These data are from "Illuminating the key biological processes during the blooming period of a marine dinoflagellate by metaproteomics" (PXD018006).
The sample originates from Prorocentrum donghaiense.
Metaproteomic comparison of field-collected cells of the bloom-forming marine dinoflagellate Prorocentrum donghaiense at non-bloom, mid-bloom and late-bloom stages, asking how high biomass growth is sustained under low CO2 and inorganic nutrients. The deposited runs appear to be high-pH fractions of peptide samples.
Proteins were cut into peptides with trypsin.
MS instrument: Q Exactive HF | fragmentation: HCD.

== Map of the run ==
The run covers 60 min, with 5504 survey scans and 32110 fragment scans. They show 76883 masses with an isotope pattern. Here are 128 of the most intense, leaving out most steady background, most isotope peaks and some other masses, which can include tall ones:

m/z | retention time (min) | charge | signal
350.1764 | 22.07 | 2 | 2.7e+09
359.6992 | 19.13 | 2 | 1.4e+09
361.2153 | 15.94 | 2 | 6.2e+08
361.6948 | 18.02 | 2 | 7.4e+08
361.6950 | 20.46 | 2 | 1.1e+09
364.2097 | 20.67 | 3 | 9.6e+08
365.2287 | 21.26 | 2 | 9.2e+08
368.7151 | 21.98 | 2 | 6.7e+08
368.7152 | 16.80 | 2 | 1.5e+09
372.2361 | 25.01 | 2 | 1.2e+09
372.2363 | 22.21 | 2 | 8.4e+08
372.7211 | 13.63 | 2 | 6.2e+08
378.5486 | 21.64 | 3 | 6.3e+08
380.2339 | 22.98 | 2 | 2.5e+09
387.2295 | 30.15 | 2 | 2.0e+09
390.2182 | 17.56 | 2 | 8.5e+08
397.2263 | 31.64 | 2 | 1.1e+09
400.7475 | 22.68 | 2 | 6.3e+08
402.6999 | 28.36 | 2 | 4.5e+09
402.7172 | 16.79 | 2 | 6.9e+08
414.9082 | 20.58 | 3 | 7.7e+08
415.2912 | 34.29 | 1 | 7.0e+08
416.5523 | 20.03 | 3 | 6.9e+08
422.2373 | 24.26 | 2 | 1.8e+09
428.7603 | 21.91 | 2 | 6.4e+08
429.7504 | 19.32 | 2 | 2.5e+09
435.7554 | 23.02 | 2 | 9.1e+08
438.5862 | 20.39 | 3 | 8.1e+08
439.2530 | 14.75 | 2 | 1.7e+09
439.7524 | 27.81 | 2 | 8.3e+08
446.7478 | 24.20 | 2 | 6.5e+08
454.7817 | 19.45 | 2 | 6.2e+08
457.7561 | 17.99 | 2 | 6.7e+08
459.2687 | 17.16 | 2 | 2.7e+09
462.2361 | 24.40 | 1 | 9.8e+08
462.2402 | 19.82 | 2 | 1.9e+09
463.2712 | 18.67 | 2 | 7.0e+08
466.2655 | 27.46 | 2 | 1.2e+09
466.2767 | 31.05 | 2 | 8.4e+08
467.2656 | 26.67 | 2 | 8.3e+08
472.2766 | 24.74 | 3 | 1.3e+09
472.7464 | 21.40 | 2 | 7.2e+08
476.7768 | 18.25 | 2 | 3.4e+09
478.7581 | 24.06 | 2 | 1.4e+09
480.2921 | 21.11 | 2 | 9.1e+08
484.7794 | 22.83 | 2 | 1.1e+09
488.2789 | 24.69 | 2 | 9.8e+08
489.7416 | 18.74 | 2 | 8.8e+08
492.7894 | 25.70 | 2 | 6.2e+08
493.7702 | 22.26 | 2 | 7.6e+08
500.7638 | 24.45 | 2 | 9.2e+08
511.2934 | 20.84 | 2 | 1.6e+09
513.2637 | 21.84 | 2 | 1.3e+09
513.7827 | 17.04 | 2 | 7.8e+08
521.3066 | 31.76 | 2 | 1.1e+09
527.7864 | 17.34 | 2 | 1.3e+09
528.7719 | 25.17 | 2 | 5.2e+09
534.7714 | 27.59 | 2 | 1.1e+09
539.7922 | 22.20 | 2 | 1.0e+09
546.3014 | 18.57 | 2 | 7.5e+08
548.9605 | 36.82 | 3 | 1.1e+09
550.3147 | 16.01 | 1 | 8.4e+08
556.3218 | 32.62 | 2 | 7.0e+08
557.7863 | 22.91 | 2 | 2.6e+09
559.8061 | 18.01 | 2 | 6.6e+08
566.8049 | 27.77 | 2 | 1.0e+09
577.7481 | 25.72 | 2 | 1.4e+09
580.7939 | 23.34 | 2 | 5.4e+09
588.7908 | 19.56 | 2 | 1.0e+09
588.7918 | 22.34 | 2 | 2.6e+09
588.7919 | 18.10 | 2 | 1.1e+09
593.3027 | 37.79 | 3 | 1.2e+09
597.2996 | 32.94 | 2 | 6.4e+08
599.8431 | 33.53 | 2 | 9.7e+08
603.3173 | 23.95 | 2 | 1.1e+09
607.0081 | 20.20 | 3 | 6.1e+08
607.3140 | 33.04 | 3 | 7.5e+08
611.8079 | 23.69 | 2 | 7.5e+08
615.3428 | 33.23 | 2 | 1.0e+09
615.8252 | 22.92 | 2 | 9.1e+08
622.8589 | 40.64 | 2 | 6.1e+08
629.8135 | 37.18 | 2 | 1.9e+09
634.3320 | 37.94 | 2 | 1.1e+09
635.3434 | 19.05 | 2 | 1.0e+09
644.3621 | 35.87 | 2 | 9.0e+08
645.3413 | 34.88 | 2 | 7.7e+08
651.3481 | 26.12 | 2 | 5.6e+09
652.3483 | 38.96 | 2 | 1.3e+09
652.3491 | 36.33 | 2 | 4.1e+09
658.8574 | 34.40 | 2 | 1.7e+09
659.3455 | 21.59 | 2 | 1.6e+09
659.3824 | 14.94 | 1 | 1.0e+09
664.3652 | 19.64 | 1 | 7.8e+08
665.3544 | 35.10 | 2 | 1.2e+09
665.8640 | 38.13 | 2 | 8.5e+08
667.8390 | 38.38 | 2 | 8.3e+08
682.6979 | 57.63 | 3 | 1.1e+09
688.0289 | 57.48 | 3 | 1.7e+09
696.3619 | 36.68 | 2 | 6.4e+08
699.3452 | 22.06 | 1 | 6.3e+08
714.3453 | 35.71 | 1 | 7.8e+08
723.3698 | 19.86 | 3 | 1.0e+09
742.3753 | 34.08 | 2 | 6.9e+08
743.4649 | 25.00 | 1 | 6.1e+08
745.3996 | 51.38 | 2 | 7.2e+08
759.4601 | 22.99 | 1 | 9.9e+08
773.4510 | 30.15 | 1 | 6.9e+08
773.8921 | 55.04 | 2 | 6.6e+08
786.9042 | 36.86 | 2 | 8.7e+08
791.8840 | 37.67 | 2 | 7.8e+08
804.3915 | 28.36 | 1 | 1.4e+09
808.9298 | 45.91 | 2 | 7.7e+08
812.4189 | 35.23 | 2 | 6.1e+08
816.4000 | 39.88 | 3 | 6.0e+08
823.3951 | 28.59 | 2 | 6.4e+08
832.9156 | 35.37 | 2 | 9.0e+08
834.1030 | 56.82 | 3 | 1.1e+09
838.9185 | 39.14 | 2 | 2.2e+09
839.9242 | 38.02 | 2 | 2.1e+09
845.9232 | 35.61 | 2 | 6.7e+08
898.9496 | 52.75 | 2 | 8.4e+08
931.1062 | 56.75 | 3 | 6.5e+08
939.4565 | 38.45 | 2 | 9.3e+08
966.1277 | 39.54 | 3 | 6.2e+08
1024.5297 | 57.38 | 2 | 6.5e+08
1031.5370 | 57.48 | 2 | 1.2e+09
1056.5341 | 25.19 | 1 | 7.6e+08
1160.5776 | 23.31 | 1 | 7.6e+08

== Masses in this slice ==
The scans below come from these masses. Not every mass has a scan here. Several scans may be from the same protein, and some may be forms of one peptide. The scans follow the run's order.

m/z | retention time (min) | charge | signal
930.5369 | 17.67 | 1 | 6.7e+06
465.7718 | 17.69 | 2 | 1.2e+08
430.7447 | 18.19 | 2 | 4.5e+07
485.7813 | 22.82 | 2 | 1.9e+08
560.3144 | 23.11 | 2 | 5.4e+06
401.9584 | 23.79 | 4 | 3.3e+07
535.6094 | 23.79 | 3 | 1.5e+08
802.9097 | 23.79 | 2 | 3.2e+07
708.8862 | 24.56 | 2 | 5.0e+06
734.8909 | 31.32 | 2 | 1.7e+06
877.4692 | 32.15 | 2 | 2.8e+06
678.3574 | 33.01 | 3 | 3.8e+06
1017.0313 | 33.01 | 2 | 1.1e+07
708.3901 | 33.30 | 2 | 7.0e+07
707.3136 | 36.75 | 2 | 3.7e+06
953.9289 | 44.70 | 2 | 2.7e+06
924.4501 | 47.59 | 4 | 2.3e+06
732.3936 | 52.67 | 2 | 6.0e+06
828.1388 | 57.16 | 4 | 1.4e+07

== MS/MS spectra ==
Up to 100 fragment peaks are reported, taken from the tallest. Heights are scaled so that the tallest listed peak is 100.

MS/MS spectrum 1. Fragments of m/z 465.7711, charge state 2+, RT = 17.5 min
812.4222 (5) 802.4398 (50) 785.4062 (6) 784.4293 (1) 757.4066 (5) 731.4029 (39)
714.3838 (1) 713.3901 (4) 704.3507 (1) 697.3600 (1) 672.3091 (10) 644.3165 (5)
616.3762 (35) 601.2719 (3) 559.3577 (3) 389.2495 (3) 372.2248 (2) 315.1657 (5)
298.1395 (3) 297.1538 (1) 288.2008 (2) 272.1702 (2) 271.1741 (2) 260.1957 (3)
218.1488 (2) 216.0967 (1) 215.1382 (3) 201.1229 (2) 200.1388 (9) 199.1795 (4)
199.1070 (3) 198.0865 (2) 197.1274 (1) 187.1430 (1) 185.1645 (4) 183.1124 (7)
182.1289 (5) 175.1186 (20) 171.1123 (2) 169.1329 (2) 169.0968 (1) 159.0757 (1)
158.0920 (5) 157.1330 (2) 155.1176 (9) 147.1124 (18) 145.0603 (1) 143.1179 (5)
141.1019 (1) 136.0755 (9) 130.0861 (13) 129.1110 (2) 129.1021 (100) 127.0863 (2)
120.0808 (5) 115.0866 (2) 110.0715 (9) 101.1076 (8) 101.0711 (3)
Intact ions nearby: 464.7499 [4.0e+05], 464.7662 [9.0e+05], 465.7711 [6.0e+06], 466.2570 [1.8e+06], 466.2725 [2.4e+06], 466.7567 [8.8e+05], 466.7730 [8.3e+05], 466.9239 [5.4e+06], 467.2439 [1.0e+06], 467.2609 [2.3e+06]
ID: KADGGLTLR
Confidence: 99%
From: UTP--glucose-1-phosphate uridylyltransferase (PCOR1329_LOCUS24162, A0ABN9RVS9, Prorocentrum cordatum)
Peak assignments: 101.1076 a1, 143.1179 int GL-CO, 158.0920 y1-NH3, 171.1123 int GL, 175.1186 y1, 182.1289 b2-H2O, 183.1124 b2-NH3, 187.1430 int LT-CO, 197.1274 int LT-H2O, 200.1388 b2, 215.1382 int LT, 271.1741 y2-NH3, 288.2008 y2, 297.1538 b3-H2O, 298.1395 b3-NH3, 315.1657 b3, 372.2248 y3-NH3, 389.2495 y3, 559.3577 y5, 616.3762 y6, 713.3901 y7-H2O, 731.4029 y7, 784.4293 y8-H2O, 785.4062 y8-NH3, 802.4398 y8

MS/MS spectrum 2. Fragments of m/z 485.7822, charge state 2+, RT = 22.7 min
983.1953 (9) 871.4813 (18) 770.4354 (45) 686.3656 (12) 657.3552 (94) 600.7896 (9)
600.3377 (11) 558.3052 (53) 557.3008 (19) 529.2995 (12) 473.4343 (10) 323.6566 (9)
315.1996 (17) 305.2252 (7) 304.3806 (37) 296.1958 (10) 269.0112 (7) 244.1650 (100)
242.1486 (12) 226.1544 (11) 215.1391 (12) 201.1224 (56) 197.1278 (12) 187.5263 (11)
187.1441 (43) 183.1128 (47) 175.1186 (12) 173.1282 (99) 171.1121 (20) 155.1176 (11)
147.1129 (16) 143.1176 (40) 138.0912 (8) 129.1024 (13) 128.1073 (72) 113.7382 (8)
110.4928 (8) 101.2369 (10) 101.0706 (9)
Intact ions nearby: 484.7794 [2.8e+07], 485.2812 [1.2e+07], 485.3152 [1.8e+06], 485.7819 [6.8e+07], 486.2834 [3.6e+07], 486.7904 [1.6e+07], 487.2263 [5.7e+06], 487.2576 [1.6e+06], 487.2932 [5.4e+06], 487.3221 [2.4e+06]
ID: no reliable match

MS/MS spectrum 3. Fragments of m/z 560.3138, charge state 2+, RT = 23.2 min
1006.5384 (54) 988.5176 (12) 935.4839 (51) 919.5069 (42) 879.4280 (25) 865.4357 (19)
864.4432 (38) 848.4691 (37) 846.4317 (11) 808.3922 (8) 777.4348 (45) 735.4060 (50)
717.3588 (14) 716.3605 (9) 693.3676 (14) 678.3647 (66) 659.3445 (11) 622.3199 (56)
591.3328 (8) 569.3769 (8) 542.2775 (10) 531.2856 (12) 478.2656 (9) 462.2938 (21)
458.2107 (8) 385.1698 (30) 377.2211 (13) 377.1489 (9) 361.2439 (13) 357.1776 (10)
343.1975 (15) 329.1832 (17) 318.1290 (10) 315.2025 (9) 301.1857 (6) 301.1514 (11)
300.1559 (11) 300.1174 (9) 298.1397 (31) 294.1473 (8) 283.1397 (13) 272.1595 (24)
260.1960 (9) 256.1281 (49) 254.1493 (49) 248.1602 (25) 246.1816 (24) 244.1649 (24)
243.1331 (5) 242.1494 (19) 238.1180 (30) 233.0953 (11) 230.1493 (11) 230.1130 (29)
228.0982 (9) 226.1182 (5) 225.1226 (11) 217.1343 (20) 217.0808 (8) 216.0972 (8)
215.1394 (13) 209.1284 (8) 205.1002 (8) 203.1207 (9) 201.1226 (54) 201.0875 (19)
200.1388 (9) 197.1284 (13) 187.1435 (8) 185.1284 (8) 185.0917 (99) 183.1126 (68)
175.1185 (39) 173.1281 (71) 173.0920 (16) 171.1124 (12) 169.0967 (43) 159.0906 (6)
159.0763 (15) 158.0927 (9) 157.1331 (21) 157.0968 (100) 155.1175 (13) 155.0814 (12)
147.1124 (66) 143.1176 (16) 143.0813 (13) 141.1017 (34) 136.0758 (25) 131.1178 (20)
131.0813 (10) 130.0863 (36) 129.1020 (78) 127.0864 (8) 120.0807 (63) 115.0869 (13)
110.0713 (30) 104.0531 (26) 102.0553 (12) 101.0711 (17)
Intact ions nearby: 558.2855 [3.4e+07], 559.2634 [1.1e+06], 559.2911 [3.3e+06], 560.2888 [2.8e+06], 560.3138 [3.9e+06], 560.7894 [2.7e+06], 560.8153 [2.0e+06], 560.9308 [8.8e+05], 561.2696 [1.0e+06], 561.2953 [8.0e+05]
ID: no reliable match

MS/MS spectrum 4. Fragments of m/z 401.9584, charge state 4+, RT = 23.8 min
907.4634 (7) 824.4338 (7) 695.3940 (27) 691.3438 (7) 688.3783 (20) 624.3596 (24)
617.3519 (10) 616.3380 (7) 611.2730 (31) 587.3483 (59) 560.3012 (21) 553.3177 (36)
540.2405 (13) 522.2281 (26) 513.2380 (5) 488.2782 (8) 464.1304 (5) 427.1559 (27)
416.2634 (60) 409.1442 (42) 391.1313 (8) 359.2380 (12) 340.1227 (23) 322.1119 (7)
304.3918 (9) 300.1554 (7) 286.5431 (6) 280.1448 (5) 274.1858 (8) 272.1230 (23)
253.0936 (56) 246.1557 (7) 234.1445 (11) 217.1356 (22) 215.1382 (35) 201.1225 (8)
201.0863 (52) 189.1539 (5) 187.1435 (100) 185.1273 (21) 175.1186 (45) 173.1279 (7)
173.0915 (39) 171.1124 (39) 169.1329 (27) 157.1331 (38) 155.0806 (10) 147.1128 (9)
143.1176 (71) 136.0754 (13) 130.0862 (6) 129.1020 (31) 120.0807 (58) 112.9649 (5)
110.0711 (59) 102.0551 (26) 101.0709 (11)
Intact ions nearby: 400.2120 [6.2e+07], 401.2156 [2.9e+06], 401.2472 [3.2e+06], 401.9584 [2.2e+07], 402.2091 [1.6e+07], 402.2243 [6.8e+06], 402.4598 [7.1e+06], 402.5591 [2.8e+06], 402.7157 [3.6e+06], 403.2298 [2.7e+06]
ID: DHSSIAVAEAAHGLAR
Confidence: 99%
From: fructose-bisphosphate aldolase (PCOR1329_LOCUS46059, A0ABN9U939, Prorocentrum cordatum)
Peak assignments: 102.0551 imm(E), 110.0711 imm(H), 175.1186 y1, 246.1557 y2, 253.0936 b2, 272.1230 int AEA, 300.1554 int VAE, 322.1119 b3-H2O, 340.1227 b3, 359.2380 y3, 409.1442 b4-H2O, 416.2634 y4, 427.1559 b4, 522.2281 b5-H2O, 540.2405 b5, 553.3177 y5, 611.2730 b6, 624.3596 y6, 695.3940 y7, 824.4338 y8

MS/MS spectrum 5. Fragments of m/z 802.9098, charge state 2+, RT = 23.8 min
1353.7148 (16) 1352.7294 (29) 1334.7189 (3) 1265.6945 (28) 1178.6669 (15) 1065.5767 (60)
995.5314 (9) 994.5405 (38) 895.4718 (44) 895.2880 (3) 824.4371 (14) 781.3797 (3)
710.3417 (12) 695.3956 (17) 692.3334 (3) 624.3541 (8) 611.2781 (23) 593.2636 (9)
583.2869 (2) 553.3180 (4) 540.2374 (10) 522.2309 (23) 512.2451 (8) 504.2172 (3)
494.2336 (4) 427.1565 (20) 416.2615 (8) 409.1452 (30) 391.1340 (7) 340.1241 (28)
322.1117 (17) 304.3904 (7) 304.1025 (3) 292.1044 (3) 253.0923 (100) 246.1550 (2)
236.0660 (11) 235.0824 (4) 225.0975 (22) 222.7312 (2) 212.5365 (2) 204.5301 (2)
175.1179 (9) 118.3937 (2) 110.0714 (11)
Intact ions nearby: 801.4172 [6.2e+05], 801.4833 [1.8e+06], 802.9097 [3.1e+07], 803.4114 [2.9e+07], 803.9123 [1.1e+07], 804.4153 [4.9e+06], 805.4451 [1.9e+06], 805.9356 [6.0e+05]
Same neutral mass as scan 4, at another charge and at about the same time. The peaks in common include scan 4's b6, y1, y2, y4, y5, y6, y7 and y8.
ID: DHSSIAVAEAAHGLAR
Confidence: 99%
From: fructose-bisphosphate aldolase (PCOR1329_LOCUS46059, A0ABN9U939, Prorocentrum cordatum)
Peak assignments: 110.0714 imm(H), 175.1179 y1, 225.0975 a2, 235.0824 b2-H2O, 246.1550 y2, 253.0923 b2, 322.1117 b3-H2O, 340.1241 b3, 409.1452 b4-H2O, 416.2615 y4, 427.1565 b4, 512.2451 a5, 522.2309 b5-H2O, 540.2374 b5, 553.3180 y5, 593.2636 b6-H2O, 611.2781 b6, 624.3541 y6, 692.3334 b7-H2O, 695.3956 y7, 710.3417 b7, 781.3797 b8, 824.4371 y8, 895.4718 y9, 994.5405 y10, 1065.5767 y11, 1178.6669 y12, 1265.6945 y13, 1334.7189 y14-H2O, 1352.7294 y14

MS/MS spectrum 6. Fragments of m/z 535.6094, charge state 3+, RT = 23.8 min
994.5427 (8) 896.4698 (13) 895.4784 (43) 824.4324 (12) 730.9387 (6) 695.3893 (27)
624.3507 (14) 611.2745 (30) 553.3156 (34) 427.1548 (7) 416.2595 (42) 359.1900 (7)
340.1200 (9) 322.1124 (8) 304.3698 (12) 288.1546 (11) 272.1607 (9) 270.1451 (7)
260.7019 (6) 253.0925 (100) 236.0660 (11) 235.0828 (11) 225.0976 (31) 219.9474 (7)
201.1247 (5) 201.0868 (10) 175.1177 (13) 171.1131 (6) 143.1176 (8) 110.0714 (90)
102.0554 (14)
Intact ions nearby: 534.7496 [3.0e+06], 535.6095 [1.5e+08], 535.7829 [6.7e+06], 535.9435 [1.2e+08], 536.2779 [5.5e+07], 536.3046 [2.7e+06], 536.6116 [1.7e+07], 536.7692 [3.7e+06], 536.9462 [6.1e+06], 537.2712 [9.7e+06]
The same neutral mass as scan 5, at another charge and at about the same time. The peaks in common include that scan's y1, y4, y5, y6, y7, y8, y9 and y10.
ID: DHSSIAVAEAAHGLAR
Confidence: 99%
From: fructose-bisphosphate aldolase (PCOR1329_LOCUS46059, A0ABN9U939, Prorocentrum cordatum)
Peak assignments: 102.0554 imm(E), 110.0714 imm(H), 143.1176 int AV-CO, 171.1131 int AV, 175.1177 y1, 201.0868 int AE, 225.0976 a2, 235.0828 b2-H2O, 253.0925 b2, 270.1451 int SSI-H2O, 272.1607 int SIA, 288.1546 int SSI, 322.1124 b3-H2O, 340.1200 b3, 359.1900 int SSIA, 416.2595 y4, 427.1548 b4, 553.3156 y5, 611.2745 b6, 624.3507 y6, 695.3893 y7, 824.4324 y8, 895.4784 y9, 994.5427 y10

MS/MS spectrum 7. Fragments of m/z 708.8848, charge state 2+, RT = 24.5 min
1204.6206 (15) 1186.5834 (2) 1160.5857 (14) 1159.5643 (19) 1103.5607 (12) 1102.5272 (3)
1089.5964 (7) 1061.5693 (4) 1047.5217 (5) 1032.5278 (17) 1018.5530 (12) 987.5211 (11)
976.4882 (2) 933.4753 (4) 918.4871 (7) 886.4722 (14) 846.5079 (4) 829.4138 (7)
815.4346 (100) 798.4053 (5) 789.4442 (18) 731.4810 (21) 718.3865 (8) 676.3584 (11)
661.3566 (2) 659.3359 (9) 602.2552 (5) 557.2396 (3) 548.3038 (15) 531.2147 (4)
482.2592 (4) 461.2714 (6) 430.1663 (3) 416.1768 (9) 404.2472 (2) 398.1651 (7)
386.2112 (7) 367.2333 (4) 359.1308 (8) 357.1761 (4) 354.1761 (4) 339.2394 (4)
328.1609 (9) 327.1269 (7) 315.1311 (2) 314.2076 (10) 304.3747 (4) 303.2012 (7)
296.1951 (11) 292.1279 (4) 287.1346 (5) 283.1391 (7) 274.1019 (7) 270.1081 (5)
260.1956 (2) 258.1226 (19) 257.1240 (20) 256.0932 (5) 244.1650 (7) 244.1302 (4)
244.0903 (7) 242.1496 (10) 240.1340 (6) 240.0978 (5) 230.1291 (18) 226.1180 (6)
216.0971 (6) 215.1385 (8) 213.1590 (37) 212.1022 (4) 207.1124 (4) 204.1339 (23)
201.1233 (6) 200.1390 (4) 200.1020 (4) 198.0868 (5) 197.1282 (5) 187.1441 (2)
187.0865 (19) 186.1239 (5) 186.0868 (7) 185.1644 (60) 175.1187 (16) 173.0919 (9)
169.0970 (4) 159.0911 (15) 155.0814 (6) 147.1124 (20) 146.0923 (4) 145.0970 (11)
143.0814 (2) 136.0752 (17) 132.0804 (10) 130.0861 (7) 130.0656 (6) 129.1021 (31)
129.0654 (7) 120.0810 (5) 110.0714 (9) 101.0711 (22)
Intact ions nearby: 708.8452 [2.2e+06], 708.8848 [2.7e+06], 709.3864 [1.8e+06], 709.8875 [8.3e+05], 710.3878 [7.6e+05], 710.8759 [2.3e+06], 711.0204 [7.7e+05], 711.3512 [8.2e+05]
ID: none found

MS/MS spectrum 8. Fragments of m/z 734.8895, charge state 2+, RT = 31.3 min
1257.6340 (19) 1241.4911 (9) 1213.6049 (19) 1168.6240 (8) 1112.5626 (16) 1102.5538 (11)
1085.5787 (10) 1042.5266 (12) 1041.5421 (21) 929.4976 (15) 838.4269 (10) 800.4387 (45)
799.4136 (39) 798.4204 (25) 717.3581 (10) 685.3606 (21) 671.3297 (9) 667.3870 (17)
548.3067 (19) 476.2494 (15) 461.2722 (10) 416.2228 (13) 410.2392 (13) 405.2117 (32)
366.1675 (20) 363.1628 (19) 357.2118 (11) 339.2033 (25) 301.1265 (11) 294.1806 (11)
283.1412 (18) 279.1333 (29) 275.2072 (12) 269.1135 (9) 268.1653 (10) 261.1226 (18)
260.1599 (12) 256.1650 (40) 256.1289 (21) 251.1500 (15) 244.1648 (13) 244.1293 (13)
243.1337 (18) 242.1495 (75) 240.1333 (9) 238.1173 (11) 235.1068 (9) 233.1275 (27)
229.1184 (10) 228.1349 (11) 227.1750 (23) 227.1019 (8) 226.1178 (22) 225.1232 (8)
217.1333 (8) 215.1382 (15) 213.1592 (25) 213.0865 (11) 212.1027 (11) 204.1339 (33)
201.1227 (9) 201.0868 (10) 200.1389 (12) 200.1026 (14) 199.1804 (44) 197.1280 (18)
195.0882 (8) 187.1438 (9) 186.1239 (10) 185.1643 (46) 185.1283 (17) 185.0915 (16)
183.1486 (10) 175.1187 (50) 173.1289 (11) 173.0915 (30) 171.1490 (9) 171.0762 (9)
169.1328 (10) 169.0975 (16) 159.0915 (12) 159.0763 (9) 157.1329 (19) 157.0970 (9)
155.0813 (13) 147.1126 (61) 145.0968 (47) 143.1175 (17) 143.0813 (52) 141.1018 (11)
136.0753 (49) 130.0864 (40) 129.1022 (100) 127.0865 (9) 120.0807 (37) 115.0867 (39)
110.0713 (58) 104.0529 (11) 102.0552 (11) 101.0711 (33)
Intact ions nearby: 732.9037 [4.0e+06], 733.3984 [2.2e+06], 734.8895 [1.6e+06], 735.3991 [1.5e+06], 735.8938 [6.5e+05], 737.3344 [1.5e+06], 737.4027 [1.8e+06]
ID: (carb)-VLTANELHSGTVGK
Confidence: 90%
From: a variant or close relative of UDP-glucose 6-dehydrogenase (PCOR1329_LOCUS39441, A0ABN9TII2, Prorocentrum cordatum)
Peak assignments: 102.0552 imm(E), 110.0713 imm(H), 115.0867 a1, 129.1022 y1-H2O, 130.0864 y1-NH3, 143.0813 b1, 147.1126 y1, 186.1239 y2-H2O, 204.1339 y2, 256.1650 b2, 339.2033 b3-H2O, 357.2118 b3, 410.2392 b4-H2O, 461.2722 y5, 548.3067 y6, 671.3297 b6, 685.3606 y7, 1041.5421 y10, 1112.5626 y11, 1213.6049 y12

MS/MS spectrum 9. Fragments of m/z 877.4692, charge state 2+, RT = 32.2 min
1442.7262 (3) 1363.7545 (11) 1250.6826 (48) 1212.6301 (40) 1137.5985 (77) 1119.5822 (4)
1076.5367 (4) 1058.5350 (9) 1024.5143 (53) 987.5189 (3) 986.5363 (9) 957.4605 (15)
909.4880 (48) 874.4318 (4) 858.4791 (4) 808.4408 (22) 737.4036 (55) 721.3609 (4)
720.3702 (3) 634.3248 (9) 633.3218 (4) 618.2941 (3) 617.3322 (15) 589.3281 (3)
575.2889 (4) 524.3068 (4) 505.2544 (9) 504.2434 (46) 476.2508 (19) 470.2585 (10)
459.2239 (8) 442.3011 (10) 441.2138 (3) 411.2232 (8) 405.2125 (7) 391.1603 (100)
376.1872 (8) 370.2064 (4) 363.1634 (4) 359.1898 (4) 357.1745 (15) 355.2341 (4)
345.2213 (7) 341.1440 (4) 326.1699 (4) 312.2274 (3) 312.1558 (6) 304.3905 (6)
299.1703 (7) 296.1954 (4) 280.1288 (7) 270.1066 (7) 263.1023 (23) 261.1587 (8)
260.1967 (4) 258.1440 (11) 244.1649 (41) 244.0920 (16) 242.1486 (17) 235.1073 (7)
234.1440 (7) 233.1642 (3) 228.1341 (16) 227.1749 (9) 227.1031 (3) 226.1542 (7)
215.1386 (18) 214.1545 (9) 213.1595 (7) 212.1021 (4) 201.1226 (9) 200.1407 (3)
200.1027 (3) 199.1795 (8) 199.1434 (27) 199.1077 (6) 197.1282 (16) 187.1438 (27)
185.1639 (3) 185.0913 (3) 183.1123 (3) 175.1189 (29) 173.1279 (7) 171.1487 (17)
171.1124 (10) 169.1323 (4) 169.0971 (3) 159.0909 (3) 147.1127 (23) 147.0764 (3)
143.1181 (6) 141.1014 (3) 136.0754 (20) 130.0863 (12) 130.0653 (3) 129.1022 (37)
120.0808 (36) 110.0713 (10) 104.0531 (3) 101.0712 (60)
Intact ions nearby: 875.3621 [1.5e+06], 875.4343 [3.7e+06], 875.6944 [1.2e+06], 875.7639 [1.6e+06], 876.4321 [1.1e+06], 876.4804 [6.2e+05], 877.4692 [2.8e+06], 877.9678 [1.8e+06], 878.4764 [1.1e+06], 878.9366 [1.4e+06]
ID: FDQIIIDTAPTGHAVR
Confidence: 99%
From: AAA+ ATPase domain-containing protein (PCOR1329_LOCUS37376, A0ABN9TB58, Prorocentrum cordatum)
Peak assignments: 101.0712 imm(Q), 110.0713 imm(H), 120.0808 imm(F), 141.1014 int AP-CO, 143.1181 int AV-CO, 169.0971 int AP, 171.1124 int AV, 175.1189 y1, 199.1077 int PT, 199.1795 int II-CO, 214.1545 int QI-CO, 227.1749 int II, 235.1073 a2, 242.1486 int QI, 244.0920 int DQ, 263.1023 b2, 345.2213 y3, 355.2341 int QII, 357.1745 int DQI, 363.1634 a3, 391.1603 b3, 470.2585 int DQII, 476.2508 a4, 504.2434 b4, 617.3322 b5, 720.3702 y7-NH3, 737.4036 y7, 808.4408 y8, 909.4880 y9, 1024.5143 y10, 1119.5822 y11-H2O, 1137.5985 y11, 1250.6826 y12, 1363.7545 y13

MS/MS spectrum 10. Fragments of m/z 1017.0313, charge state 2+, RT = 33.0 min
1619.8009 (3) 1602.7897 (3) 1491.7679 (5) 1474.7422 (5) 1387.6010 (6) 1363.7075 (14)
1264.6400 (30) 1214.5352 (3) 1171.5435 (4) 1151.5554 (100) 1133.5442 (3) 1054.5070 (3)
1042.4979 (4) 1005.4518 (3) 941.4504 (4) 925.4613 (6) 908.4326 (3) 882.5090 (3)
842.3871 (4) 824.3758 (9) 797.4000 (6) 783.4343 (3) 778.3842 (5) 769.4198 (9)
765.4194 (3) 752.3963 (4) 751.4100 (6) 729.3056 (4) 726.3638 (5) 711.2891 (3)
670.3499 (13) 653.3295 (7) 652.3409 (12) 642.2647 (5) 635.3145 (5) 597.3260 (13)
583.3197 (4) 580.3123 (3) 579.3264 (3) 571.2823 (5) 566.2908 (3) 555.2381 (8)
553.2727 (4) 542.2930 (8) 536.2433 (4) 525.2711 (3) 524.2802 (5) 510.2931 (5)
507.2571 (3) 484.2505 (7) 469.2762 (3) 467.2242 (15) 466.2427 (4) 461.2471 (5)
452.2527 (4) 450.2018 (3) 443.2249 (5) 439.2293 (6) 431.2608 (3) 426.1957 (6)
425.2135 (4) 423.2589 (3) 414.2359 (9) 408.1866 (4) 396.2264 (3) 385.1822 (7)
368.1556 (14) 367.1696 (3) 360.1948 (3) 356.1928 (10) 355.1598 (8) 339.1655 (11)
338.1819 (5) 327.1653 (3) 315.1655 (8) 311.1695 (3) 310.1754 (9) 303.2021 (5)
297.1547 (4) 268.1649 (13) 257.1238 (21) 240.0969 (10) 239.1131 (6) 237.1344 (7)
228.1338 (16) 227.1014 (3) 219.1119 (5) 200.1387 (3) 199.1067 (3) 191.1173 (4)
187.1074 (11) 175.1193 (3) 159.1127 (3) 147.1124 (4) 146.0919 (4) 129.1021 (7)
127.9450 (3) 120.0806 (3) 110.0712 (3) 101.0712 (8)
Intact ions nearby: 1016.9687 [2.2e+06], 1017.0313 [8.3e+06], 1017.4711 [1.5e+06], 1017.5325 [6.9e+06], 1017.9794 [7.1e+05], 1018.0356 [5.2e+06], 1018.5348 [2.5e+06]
ID: VSVQQQVIPEQAESSIYK
Confidence: 99%
From: Band 7 domain-containing protein (PCOR1329_LOCUS34967, A0ABN9T3A1, Prorocentrum cordatum)
Peak assignments: 101.0712 imm(Q), 129.1021 y1-H2O, 147.1124 y1, 159.1127 a2, 187.1074 b2, 199.1067 int PE-CO, 200.1387 int VQ-CO, 227.1014 int PE, 228.1338 int VQ, 257.1238 int QQ, 268.1649 b3-H2O, 297.1547 int SVQ-H2O, 310.1754 y2, 315.1655 int SVQ, 355.1598 int PEQ, 356.1928 int VQQ, 385.1822 int QQQ, 396.2264 b4-H2O, 414.2359 b4, 423.2589 y3, 426.1957 int PEQA, 443.2249 int SVQQ, 469.2762 int QQVI, 484.2505 int VQQQ, 510.2931 y4, 524.2802 b5-H2O, 525.2711 b5-NH3, 542.2930 b5, 555.2381 int PEQAE, 597.3260 y5, 652.3409 b6-H2O, 653.3295 b6-NH3, 670.3499 b6, 726.3638 y6, 751.4100 b7-H2O, 752.3963 b7-NH3, 769.4198 b7, 797.4000 y7, 882.5090 b8, 908.4326 y8-NH3, 925.4613 y8, 1054.5070 y9, 1133.5442 y10-H2O, 1151.5554 y10, 1264.6400 y11, 1363.7075 y12, 1474.7422 y13-NH3, 1491.7679 y13, 1602.7897 y14-NH3

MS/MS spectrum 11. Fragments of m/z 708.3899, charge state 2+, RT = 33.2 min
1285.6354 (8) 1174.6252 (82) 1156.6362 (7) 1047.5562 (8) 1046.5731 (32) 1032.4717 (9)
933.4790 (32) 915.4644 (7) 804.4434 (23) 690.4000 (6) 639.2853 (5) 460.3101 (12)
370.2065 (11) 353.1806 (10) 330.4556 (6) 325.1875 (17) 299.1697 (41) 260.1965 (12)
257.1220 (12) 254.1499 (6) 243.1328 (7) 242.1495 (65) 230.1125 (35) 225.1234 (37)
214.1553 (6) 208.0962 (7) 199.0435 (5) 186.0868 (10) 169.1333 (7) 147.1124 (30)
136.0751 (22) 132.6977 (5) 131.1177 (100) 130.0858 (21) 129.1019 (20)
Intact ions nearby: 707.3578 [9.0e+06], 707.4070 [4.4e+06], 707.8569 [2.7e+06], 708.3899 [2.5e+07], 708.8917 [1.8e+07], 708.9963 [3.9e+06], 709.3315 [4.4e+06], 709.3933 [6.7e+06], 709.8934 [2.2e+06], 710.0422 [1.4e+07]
ID: IQGALENTESLIK
Confidence: 99%
From: Uncharacterized protein (PCOR1329_LOCUS76088, A0ABN9XJG3, Prorocentrum cordatum)
Peak assignments: 129.1019 y1-H2O, 130.0858 y1-NH3, 147.1124 y1, 186.0868 int QG, 214.1553 a2, 225.1234 b2-NH3, 242.1495 b2, 243.1328 int LE, 257.1220 int QGA, 260.1965 y2, 299.1697 b3, 353.1806 b4-NH3, 370.2065 b4, 460.3101 y4, 690.4000 y6, 804.4434 y7, 915.4644 y8-H2O, 933.4790 y8, 1046.5731 y9, 1174.6252 y11

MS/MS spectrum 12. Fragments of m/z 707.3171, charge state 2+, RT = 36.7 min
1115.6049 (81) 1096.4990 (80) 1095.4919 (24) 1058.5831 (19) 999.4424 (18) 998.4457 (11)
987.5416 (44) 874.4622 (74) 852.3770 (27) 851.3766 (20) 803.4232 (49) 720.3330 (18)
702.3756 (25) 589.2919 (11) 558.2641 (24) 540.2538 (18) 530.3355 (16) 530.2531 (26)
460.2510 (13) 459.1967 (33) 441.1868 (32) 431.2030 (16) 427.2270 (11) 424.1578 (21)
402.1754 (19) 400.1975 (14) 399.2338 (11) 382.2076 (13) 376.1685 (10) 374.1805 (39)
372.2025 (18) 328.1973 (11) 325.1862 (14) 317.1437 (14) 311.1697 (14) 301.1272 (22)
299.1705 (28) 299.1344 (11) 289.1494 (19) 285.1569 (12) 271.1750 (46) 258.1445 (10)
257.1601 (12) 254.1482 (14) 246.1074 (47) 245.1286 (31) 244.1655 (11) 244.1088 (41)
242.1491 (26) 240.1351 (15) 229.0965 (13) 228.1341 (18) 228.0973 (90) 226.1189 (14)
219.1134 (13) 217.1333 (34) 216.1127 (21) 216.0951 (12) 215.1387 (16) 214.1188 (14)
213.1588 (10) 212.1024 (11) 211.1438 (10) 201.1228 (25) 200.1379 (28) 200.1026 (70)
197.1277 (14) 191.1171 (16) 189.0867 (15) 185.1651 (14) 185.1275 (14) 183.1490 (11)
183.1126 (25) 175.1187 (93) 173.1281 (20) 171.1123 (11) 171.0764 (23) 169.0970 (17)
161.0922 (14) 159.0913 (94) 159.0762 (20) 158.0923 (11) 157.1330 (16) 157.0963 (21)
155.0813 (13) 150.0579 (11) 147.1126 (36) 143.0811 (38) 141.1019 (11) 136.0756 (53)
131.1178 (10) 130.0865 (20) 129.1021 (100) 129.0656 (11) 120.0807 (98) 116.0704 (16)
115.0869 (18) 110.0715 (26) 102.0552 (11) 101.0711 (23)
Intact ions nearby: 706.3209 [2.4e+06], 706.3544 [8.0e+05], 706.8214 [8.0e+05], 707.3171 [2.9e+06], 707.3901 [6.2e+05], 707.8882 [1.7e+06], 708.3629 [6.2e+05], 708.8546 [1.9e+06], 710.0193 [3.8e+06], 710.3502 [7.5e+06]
ID: STGAPFMMEVADR at M+2
Confidence: 90%
From: UTP--glucose-1-phosphate uridylyltransferase (PCOR1329_LOCUS24162, A0ABN9RVS9, Prorocentrum cordatum)
Peak assignments: 102.0552 imm(E), 120.0807 imm(F), 158.0923 y1-NH3, 161.0922 a2, 171.0764 b2-H2O, 175.1187 y1, 189.0867 b2, 228.0973 b3-H2O, 246.1074 b3, 289.1494 a4, 299.1344 b4-H2O, 317.1437 b4, 460.2510 y4, 589.2919 y5, 720.3330 y6, 851.3766 y7, 852.3770 y7 isotope, 998.4457 y8, 999.4424 y8 isotope, 1095.4919 y9, 1096.4990 y9 isotope

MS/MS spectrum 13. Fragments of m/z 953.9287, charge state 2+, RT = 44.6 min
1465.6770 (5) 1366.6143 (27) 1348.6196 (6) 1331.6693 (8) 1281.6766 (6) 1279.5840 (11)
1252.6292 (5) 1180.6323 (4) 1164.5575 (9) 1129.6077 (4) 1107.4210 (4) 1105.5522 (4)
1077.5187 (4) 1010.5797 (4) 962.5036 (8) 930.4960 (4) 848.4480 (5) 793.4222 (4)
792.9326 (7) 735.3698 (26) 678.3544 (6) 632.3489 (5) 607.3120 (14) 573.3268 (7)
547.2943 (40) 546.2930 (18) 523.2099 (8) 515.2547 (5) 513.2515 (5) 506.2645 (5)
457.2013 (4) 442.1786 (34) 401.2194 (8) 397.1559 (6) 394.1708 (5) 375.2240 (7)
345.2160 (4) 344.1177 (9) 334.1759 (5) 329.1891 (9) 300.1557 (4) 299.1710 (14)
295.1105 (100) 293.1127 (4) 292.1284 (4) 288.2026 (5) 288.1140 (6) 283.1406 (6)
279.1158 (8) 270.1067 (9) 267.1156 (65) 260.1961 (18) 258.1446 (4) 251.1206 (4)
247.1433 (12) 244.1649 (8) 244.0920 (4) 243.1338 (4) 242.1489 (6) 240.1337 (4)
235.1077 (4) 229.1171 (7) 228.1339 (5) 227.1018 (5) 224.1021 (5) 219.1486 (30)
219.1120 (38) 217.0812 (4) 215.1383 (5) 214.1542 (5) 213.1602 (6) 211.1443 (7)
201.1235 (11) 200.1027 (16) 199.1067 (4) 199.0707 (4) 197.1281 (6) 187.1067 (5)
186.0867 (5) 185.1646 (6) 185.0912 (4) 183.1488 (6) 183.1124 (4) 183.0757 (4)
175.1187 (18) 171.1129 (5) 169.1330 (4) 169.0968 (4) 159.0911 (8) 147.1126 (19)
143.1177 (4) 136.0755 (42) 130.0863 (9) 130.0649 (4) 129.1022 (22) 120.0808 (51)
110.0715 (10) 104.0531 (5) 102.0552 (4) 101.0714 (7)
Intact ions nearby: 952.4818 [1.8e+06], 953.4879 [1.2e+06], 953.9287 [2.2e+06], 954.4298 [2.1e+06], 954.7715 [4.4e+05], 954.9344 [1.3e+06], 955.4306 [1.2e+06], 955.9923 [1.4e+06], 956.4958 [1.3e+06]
ID: YMFVSN(deam)SDNLGATMDLK
Confidence: 99%
From: UTP--glucose-1-phosphate uridylyltransferase (PCOR1329_LOCUS24162, A0ABN9RVS9, Prorocentrum cordatum)
Peak assignments: 104.0531 imm(M), 120.0808 imm(F), 129.1022 y1-H2O, 130.0863 y1-NH3, 136.0755 imm(Y), 143.1177 int LG-CO, 147.1126 y1, 169.0968 int VS-H2O, 171.1129 int LG, 187.1067 int VS, 201.1235 int DL-CO, 219.1486 int FV-CO, 228.1339 int NL, 229.1171 int DL, 242.1489 int LGA, 247.1433 int FV, 251.1206 int MF-CO, 260.1961 y2, 267.1156 a2, 279.1158 int MF, 295.1105 b2, 334.1759 int FVS, 375.2240 y3, 442.1786 b3, 506.2645 y4, 607.3120 y5, 678.3544 y6, 735.3698 y7, 848.4480 y8, 962.5036 y9, 1077.5187 y10, 1164.5575 y11, 1279.5840 y12, 1366.6143 y13, 1465.6770 y14

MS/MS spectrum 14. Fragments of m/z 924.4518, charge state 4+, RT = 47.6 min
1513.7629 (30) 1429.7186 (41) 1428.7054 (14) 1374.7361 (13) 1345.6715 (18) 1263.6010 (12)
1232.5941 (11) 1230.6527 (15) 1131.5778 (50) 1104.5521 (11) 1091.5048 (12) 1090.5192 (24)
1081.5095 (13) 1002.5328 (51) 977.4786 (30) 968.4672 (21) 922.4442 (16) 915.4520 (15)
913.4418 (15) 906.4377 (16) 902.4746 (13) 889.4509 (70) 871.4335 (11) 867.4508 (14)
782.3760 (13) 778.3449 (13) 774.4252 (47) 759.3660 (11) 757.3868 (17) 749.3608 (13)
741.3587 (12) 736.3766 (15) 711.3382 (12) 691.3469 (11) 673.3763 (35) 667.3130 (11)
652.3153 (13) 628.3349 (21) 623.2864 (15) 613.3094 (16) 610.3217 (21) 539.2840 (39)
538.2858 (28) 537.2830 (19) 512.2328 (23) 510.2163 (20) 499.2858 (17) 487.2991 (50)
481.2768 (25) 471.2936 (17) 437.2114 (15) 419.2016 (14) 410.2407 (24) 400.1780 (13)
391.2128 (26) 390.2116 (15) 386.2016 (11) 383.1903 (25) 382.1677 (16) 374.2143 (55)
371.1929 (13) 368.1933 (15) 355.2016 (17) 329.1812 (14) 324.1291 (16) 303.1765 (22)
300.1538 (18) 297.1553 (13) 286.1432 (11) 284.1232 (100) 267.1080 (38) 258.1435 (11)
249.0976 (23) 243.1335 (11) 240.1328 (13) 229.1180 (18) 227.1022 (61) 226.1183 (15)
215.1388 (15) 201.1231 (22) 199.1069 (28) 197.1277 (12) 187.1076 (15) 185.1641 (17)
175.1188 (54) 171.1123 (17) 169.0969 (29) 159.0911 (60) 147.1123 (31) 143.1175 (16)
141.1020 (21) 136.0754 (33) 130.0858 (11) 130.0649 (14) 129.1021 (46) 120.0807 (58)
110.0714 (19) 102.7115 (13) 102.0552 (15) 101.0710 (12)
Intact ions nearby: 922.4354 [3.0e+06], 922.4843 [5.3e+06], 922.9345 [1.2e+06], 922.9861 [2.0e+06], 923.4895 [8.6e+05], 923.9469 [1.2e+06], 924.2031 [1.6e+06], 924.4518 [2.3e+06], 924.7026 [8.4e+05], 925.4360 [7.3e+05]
ID: no confident match

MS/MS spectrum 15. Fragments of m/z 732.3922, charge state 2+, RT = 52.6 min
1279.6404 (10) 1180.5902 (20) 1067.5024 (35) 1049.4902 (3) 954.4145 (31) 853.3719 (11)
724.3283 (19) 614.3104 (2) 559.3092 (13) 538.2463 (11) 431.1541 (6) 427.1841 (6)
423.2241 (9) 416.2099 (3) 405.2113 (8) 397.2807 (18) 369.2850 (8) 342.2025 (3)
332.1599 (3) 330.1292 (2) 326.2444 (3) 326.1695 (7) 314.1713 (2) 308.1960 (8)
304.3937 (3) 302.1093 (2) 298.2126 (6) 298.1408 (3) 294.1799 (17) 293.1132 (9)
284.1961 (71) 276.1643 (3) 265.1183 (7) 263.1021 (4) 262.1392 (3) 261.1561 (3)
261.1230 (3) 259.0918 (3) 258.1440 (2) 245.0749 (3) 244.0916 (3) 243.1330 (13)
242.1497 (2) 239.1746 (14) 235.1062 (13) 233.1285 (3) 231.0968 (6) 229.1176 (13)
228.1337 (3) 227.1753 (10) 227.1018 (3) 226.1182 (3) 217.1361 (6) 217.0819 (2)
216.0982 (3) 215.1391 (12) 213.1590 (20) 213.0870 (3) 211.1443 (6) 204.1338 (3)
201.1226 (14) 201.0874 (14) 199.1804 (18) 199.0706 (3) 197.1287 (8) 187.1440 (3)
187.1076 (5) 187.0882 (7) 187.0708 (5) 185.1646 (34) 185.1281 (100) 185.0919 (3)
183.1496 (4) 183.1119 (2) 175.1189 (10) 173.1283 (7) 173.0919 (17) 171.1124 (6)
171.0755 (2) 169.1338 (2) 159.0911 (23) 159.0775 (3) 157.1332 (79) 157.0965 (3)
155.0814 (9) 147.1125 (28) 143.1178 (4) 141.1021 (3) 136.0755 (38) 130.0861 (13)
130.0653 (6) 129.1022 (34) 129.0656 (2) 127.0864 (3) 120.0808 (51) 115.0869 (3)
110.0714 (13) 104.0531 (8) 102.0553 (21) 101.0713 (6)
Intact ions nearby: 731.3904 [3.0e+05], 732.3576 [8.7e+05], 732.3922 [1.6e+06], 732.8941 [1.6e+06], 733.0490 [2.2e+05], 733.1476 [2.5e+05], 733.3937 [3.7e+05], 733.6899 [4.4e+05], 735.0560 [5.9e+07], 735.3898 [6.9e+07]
ID: AIVILTEWDEFK
Confidence: 99%
From: UDP-glucose 6-dehydrogenase (PCOR1329_LOCUS39441, A0ABN9TII2, Prorocentrum cordatum)
Peak assignments: 102.0553 imm(E), 120.0808 imm(F), 129.1022 y1-H2O, 130.0861 y1-NH3, 147.1125 y1, 157.1332 a2, 159.0911 imm(W), 185.1281 b2, 185.1646 int IV-CO, 187.1440 int LT-CO, 197.1287 int LT-H2O, 199.1804 int IL-CO, 213.0870 int TE-H2O, 213.1590 int IV, 215.1391 int LT, 217.0819 int DE-CO, 227.1753 int IL, 231.0968 int TE, 245.0749 int DE, 284.1961 b3, 294.1799 y2, 326.2444 int IVI, 369.2850 a4, 397.2807 b4, 405.2113 y3-H2O, 423.2241 y3, 427.1841 y6(2+), 431.1541 int EWD, 538.2463 y4, 724.3283 y5, 853.3719 y6, 954.4145 y7, 1049.4902 y8-H2O, 1067.5024 y8, 1180.5902 y9, 1279.6404 y10

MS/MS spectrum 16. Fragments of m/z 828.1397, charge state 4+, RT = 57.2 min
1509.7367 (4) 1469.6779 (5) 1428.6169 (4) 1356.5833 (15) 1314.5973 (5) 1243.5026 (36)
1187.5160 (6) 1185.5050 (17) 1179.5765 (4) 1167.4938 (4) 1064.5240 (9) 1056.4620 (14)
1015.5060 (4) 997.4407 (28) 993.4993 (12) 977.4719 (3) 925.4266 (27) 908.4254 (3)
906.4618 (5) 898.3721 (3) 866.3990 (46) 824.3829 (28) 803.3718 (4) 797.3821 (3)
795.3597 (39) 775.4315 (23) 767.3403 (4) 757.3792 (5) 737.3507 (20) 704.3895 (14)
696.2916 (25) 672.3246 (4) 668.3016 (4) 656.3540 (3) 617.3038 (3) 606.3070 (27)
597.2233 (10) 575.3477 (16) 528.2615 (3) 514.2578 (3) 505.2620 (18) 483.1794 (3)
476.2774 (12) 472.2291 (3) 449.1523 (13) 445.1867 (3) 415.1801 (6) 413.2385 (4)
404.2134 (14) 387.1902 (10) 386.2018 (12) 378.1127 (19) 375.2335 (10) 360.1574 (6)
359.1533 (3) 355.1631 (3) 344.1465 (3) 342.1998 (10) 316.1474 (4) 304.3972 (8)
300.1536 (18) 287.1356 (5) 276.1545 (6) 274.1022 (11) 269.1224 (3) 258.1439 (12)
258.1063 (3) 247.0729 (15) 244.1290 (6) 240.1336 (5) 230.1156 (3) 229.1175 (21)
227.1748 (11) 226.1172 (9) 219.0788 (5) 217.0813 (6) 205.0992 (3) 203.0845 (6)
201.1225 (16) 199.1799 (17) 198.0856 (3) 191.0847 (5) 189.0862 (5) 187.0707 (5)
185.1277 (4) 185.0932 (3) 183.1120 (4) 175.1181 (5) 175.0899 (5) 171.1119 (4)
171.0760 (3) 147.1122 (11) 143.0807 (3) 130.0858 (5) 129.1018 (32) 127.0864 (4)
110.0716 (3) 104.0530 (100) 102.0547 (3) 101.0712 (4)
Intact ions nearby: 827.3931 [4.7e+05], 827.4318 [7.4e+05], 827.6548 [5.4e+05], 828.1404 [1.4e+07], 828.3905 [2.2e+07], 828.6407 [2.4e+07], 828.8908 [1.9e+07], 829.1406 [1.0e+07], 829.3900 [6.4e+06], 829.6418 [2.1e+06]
ID: SEEHGGVVAMMDLLIADLDKEMTSMTTQEK
Confidence: 75%
Could also be: another sequence or form (prob. 25%)
Peak assignments: 101.0712 imm(Q), 102.0547 imm(E), 104.0530 imm(M), 110.0716 imm(H), 129.1018 y1-H2O, 130.0858 y1-NH3, 147.1122 y1, 171.1119 int VA, 175.0899 int AM-CO, 185.1277 int IA, 187.0707 int AD, 189.0862 a2, 191.0847 int SM-CO, 199.1799 int LL-CO, 201.1225 int DL-CO, 203.0845 int AM, 217.0813 b2, 219.0788 int SM, 227.1748 int LL, 229.1175 int DL, 244.1290 y4-H2O(2+), 247.0729 int MD, 258.1063 int QE, 258.1439 y2-H2O, 276.1545 y2, 300.1536 int IAD, 342.1998 int DLL, 344.1465 int DLD, 359.1533 int TQE, 360.1574 int MDL, 378.1127 int MMD, 386.2018 y3-H2O, 387.1902 y3-NH3, 404.2134 y3, 413.2385 int LIAD, 415.1801 int ADLD, 449.1523 int AMMD, 483.1794 b4, 505.2620 y4, 597.2233 b6, 606.3070 y5, 668.3016 a7, 696.2916 b7, 737.3507 y6, 795.3597 b8, 824.3829 y7, 866.3990 b9, 925.4266 y8, 977.4719 y17(2+), 997.4407 b10, 1056.4620 y9, 1167.4938 y10-H2O, 1185.5050 y10, 1243.5026 b12, 1356.5833 b13, 1428.6169 y12, 1469.6779 b14

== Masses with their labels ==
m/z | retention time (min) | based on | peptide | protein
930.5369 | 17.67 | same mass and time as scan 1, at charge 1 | KADGGLTLR | UTP--glucose-1-phosphate uridylyltransferase (A0ABN9RVS9)
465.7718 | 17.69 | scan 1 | KADGGLTLR | UTP--glucose-1-phosphate uridylyltransferase (A0ABN9RVS9)
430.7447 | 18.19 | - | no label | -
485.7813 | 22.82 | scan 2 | no label | -
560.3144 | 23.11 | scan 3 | no label | -
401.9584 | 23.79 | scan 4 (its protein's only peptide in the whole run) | DHSSIAVAEAAHGLAR | fructose-bisphosphate aldolase (A0ABN9U939) (rests on one peptide)
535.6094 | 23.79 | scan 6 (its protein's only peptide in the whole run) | DHSSIAVAEAAHGLAR | fructose-bisphosphate aldolase (A0ABN9U939) (rests on one peptide)
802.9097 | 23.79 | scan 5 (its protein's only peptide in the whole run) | DHSSIAVAEAAHGLAR | fructose-bisphosphate aldolase (A0ABN9U939) (rests on one peptide)
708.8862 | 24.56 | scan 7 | no label | -
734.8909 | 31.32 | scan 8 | (carb)-VLTANELHSGTVGK | a variant or close relative of UDP-glucose 6-dehydrogenase (A0ABN9TII2)
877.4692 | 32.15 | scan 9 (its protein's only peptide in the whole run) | FDQIIIDTAPTGHAVR | AAA+ ATPase domain-containing protein (A0ABN9TB58) (rests on one peptide)
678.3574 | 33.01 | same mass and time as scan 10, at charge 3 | VSVQQQVIPEQAESSIYK | Band 7 domain-containing protein (A0ABN9T3A1)
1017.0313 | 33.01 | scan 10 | VSVQQQVIPEQAESSIYK | Band 7 domain-containing protein (A0ABN9T3A1)
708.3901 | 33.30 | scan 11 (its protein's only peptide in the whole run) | IQGALENTESLIK | Uncharacterized protein (A0ABN9XJG3) (rests on one peptide)
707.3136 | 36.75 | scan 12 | STGAPFMMEVADR at M+2 | UTP--glucose-1-phosphate uridylyltransferase (A0ABN9RVS9)
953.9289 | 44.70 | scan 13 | YMFVSN(deam)SDNLGATMDLK | UTP--glucose-1-phosphate uridylyltransferase (A0ABN9RVS9)
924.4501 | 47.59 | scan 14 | no label | -
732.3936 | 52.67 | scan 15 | AIVILTEWDEFK | UDP-glucose 6-dehydrogenase (A0ABN9TII2)
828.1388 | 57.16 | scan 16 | SEEHGGVVAMMDLLIADLDKEMTSMTTQEK (uncertain) | -

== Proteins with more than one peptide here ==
- Scans 1, 12 and 13: 3 peptides of UTP--glucose-1-phosphate uridylyltransferase (PCOR1329_LOCUS24162, A0ABN9RVS9, Prorocentrum cordatum). These scans cover residues 209-225, 232-244 and 258-266 of its 468 residues.
- Scans 8 and 15: 2 peptides of UDP-glucose 6-dehydrogenase (PCOR1329_LOCUS39441, A0ABN9TII2, Prorocentrum cordatum) or of its close relatives.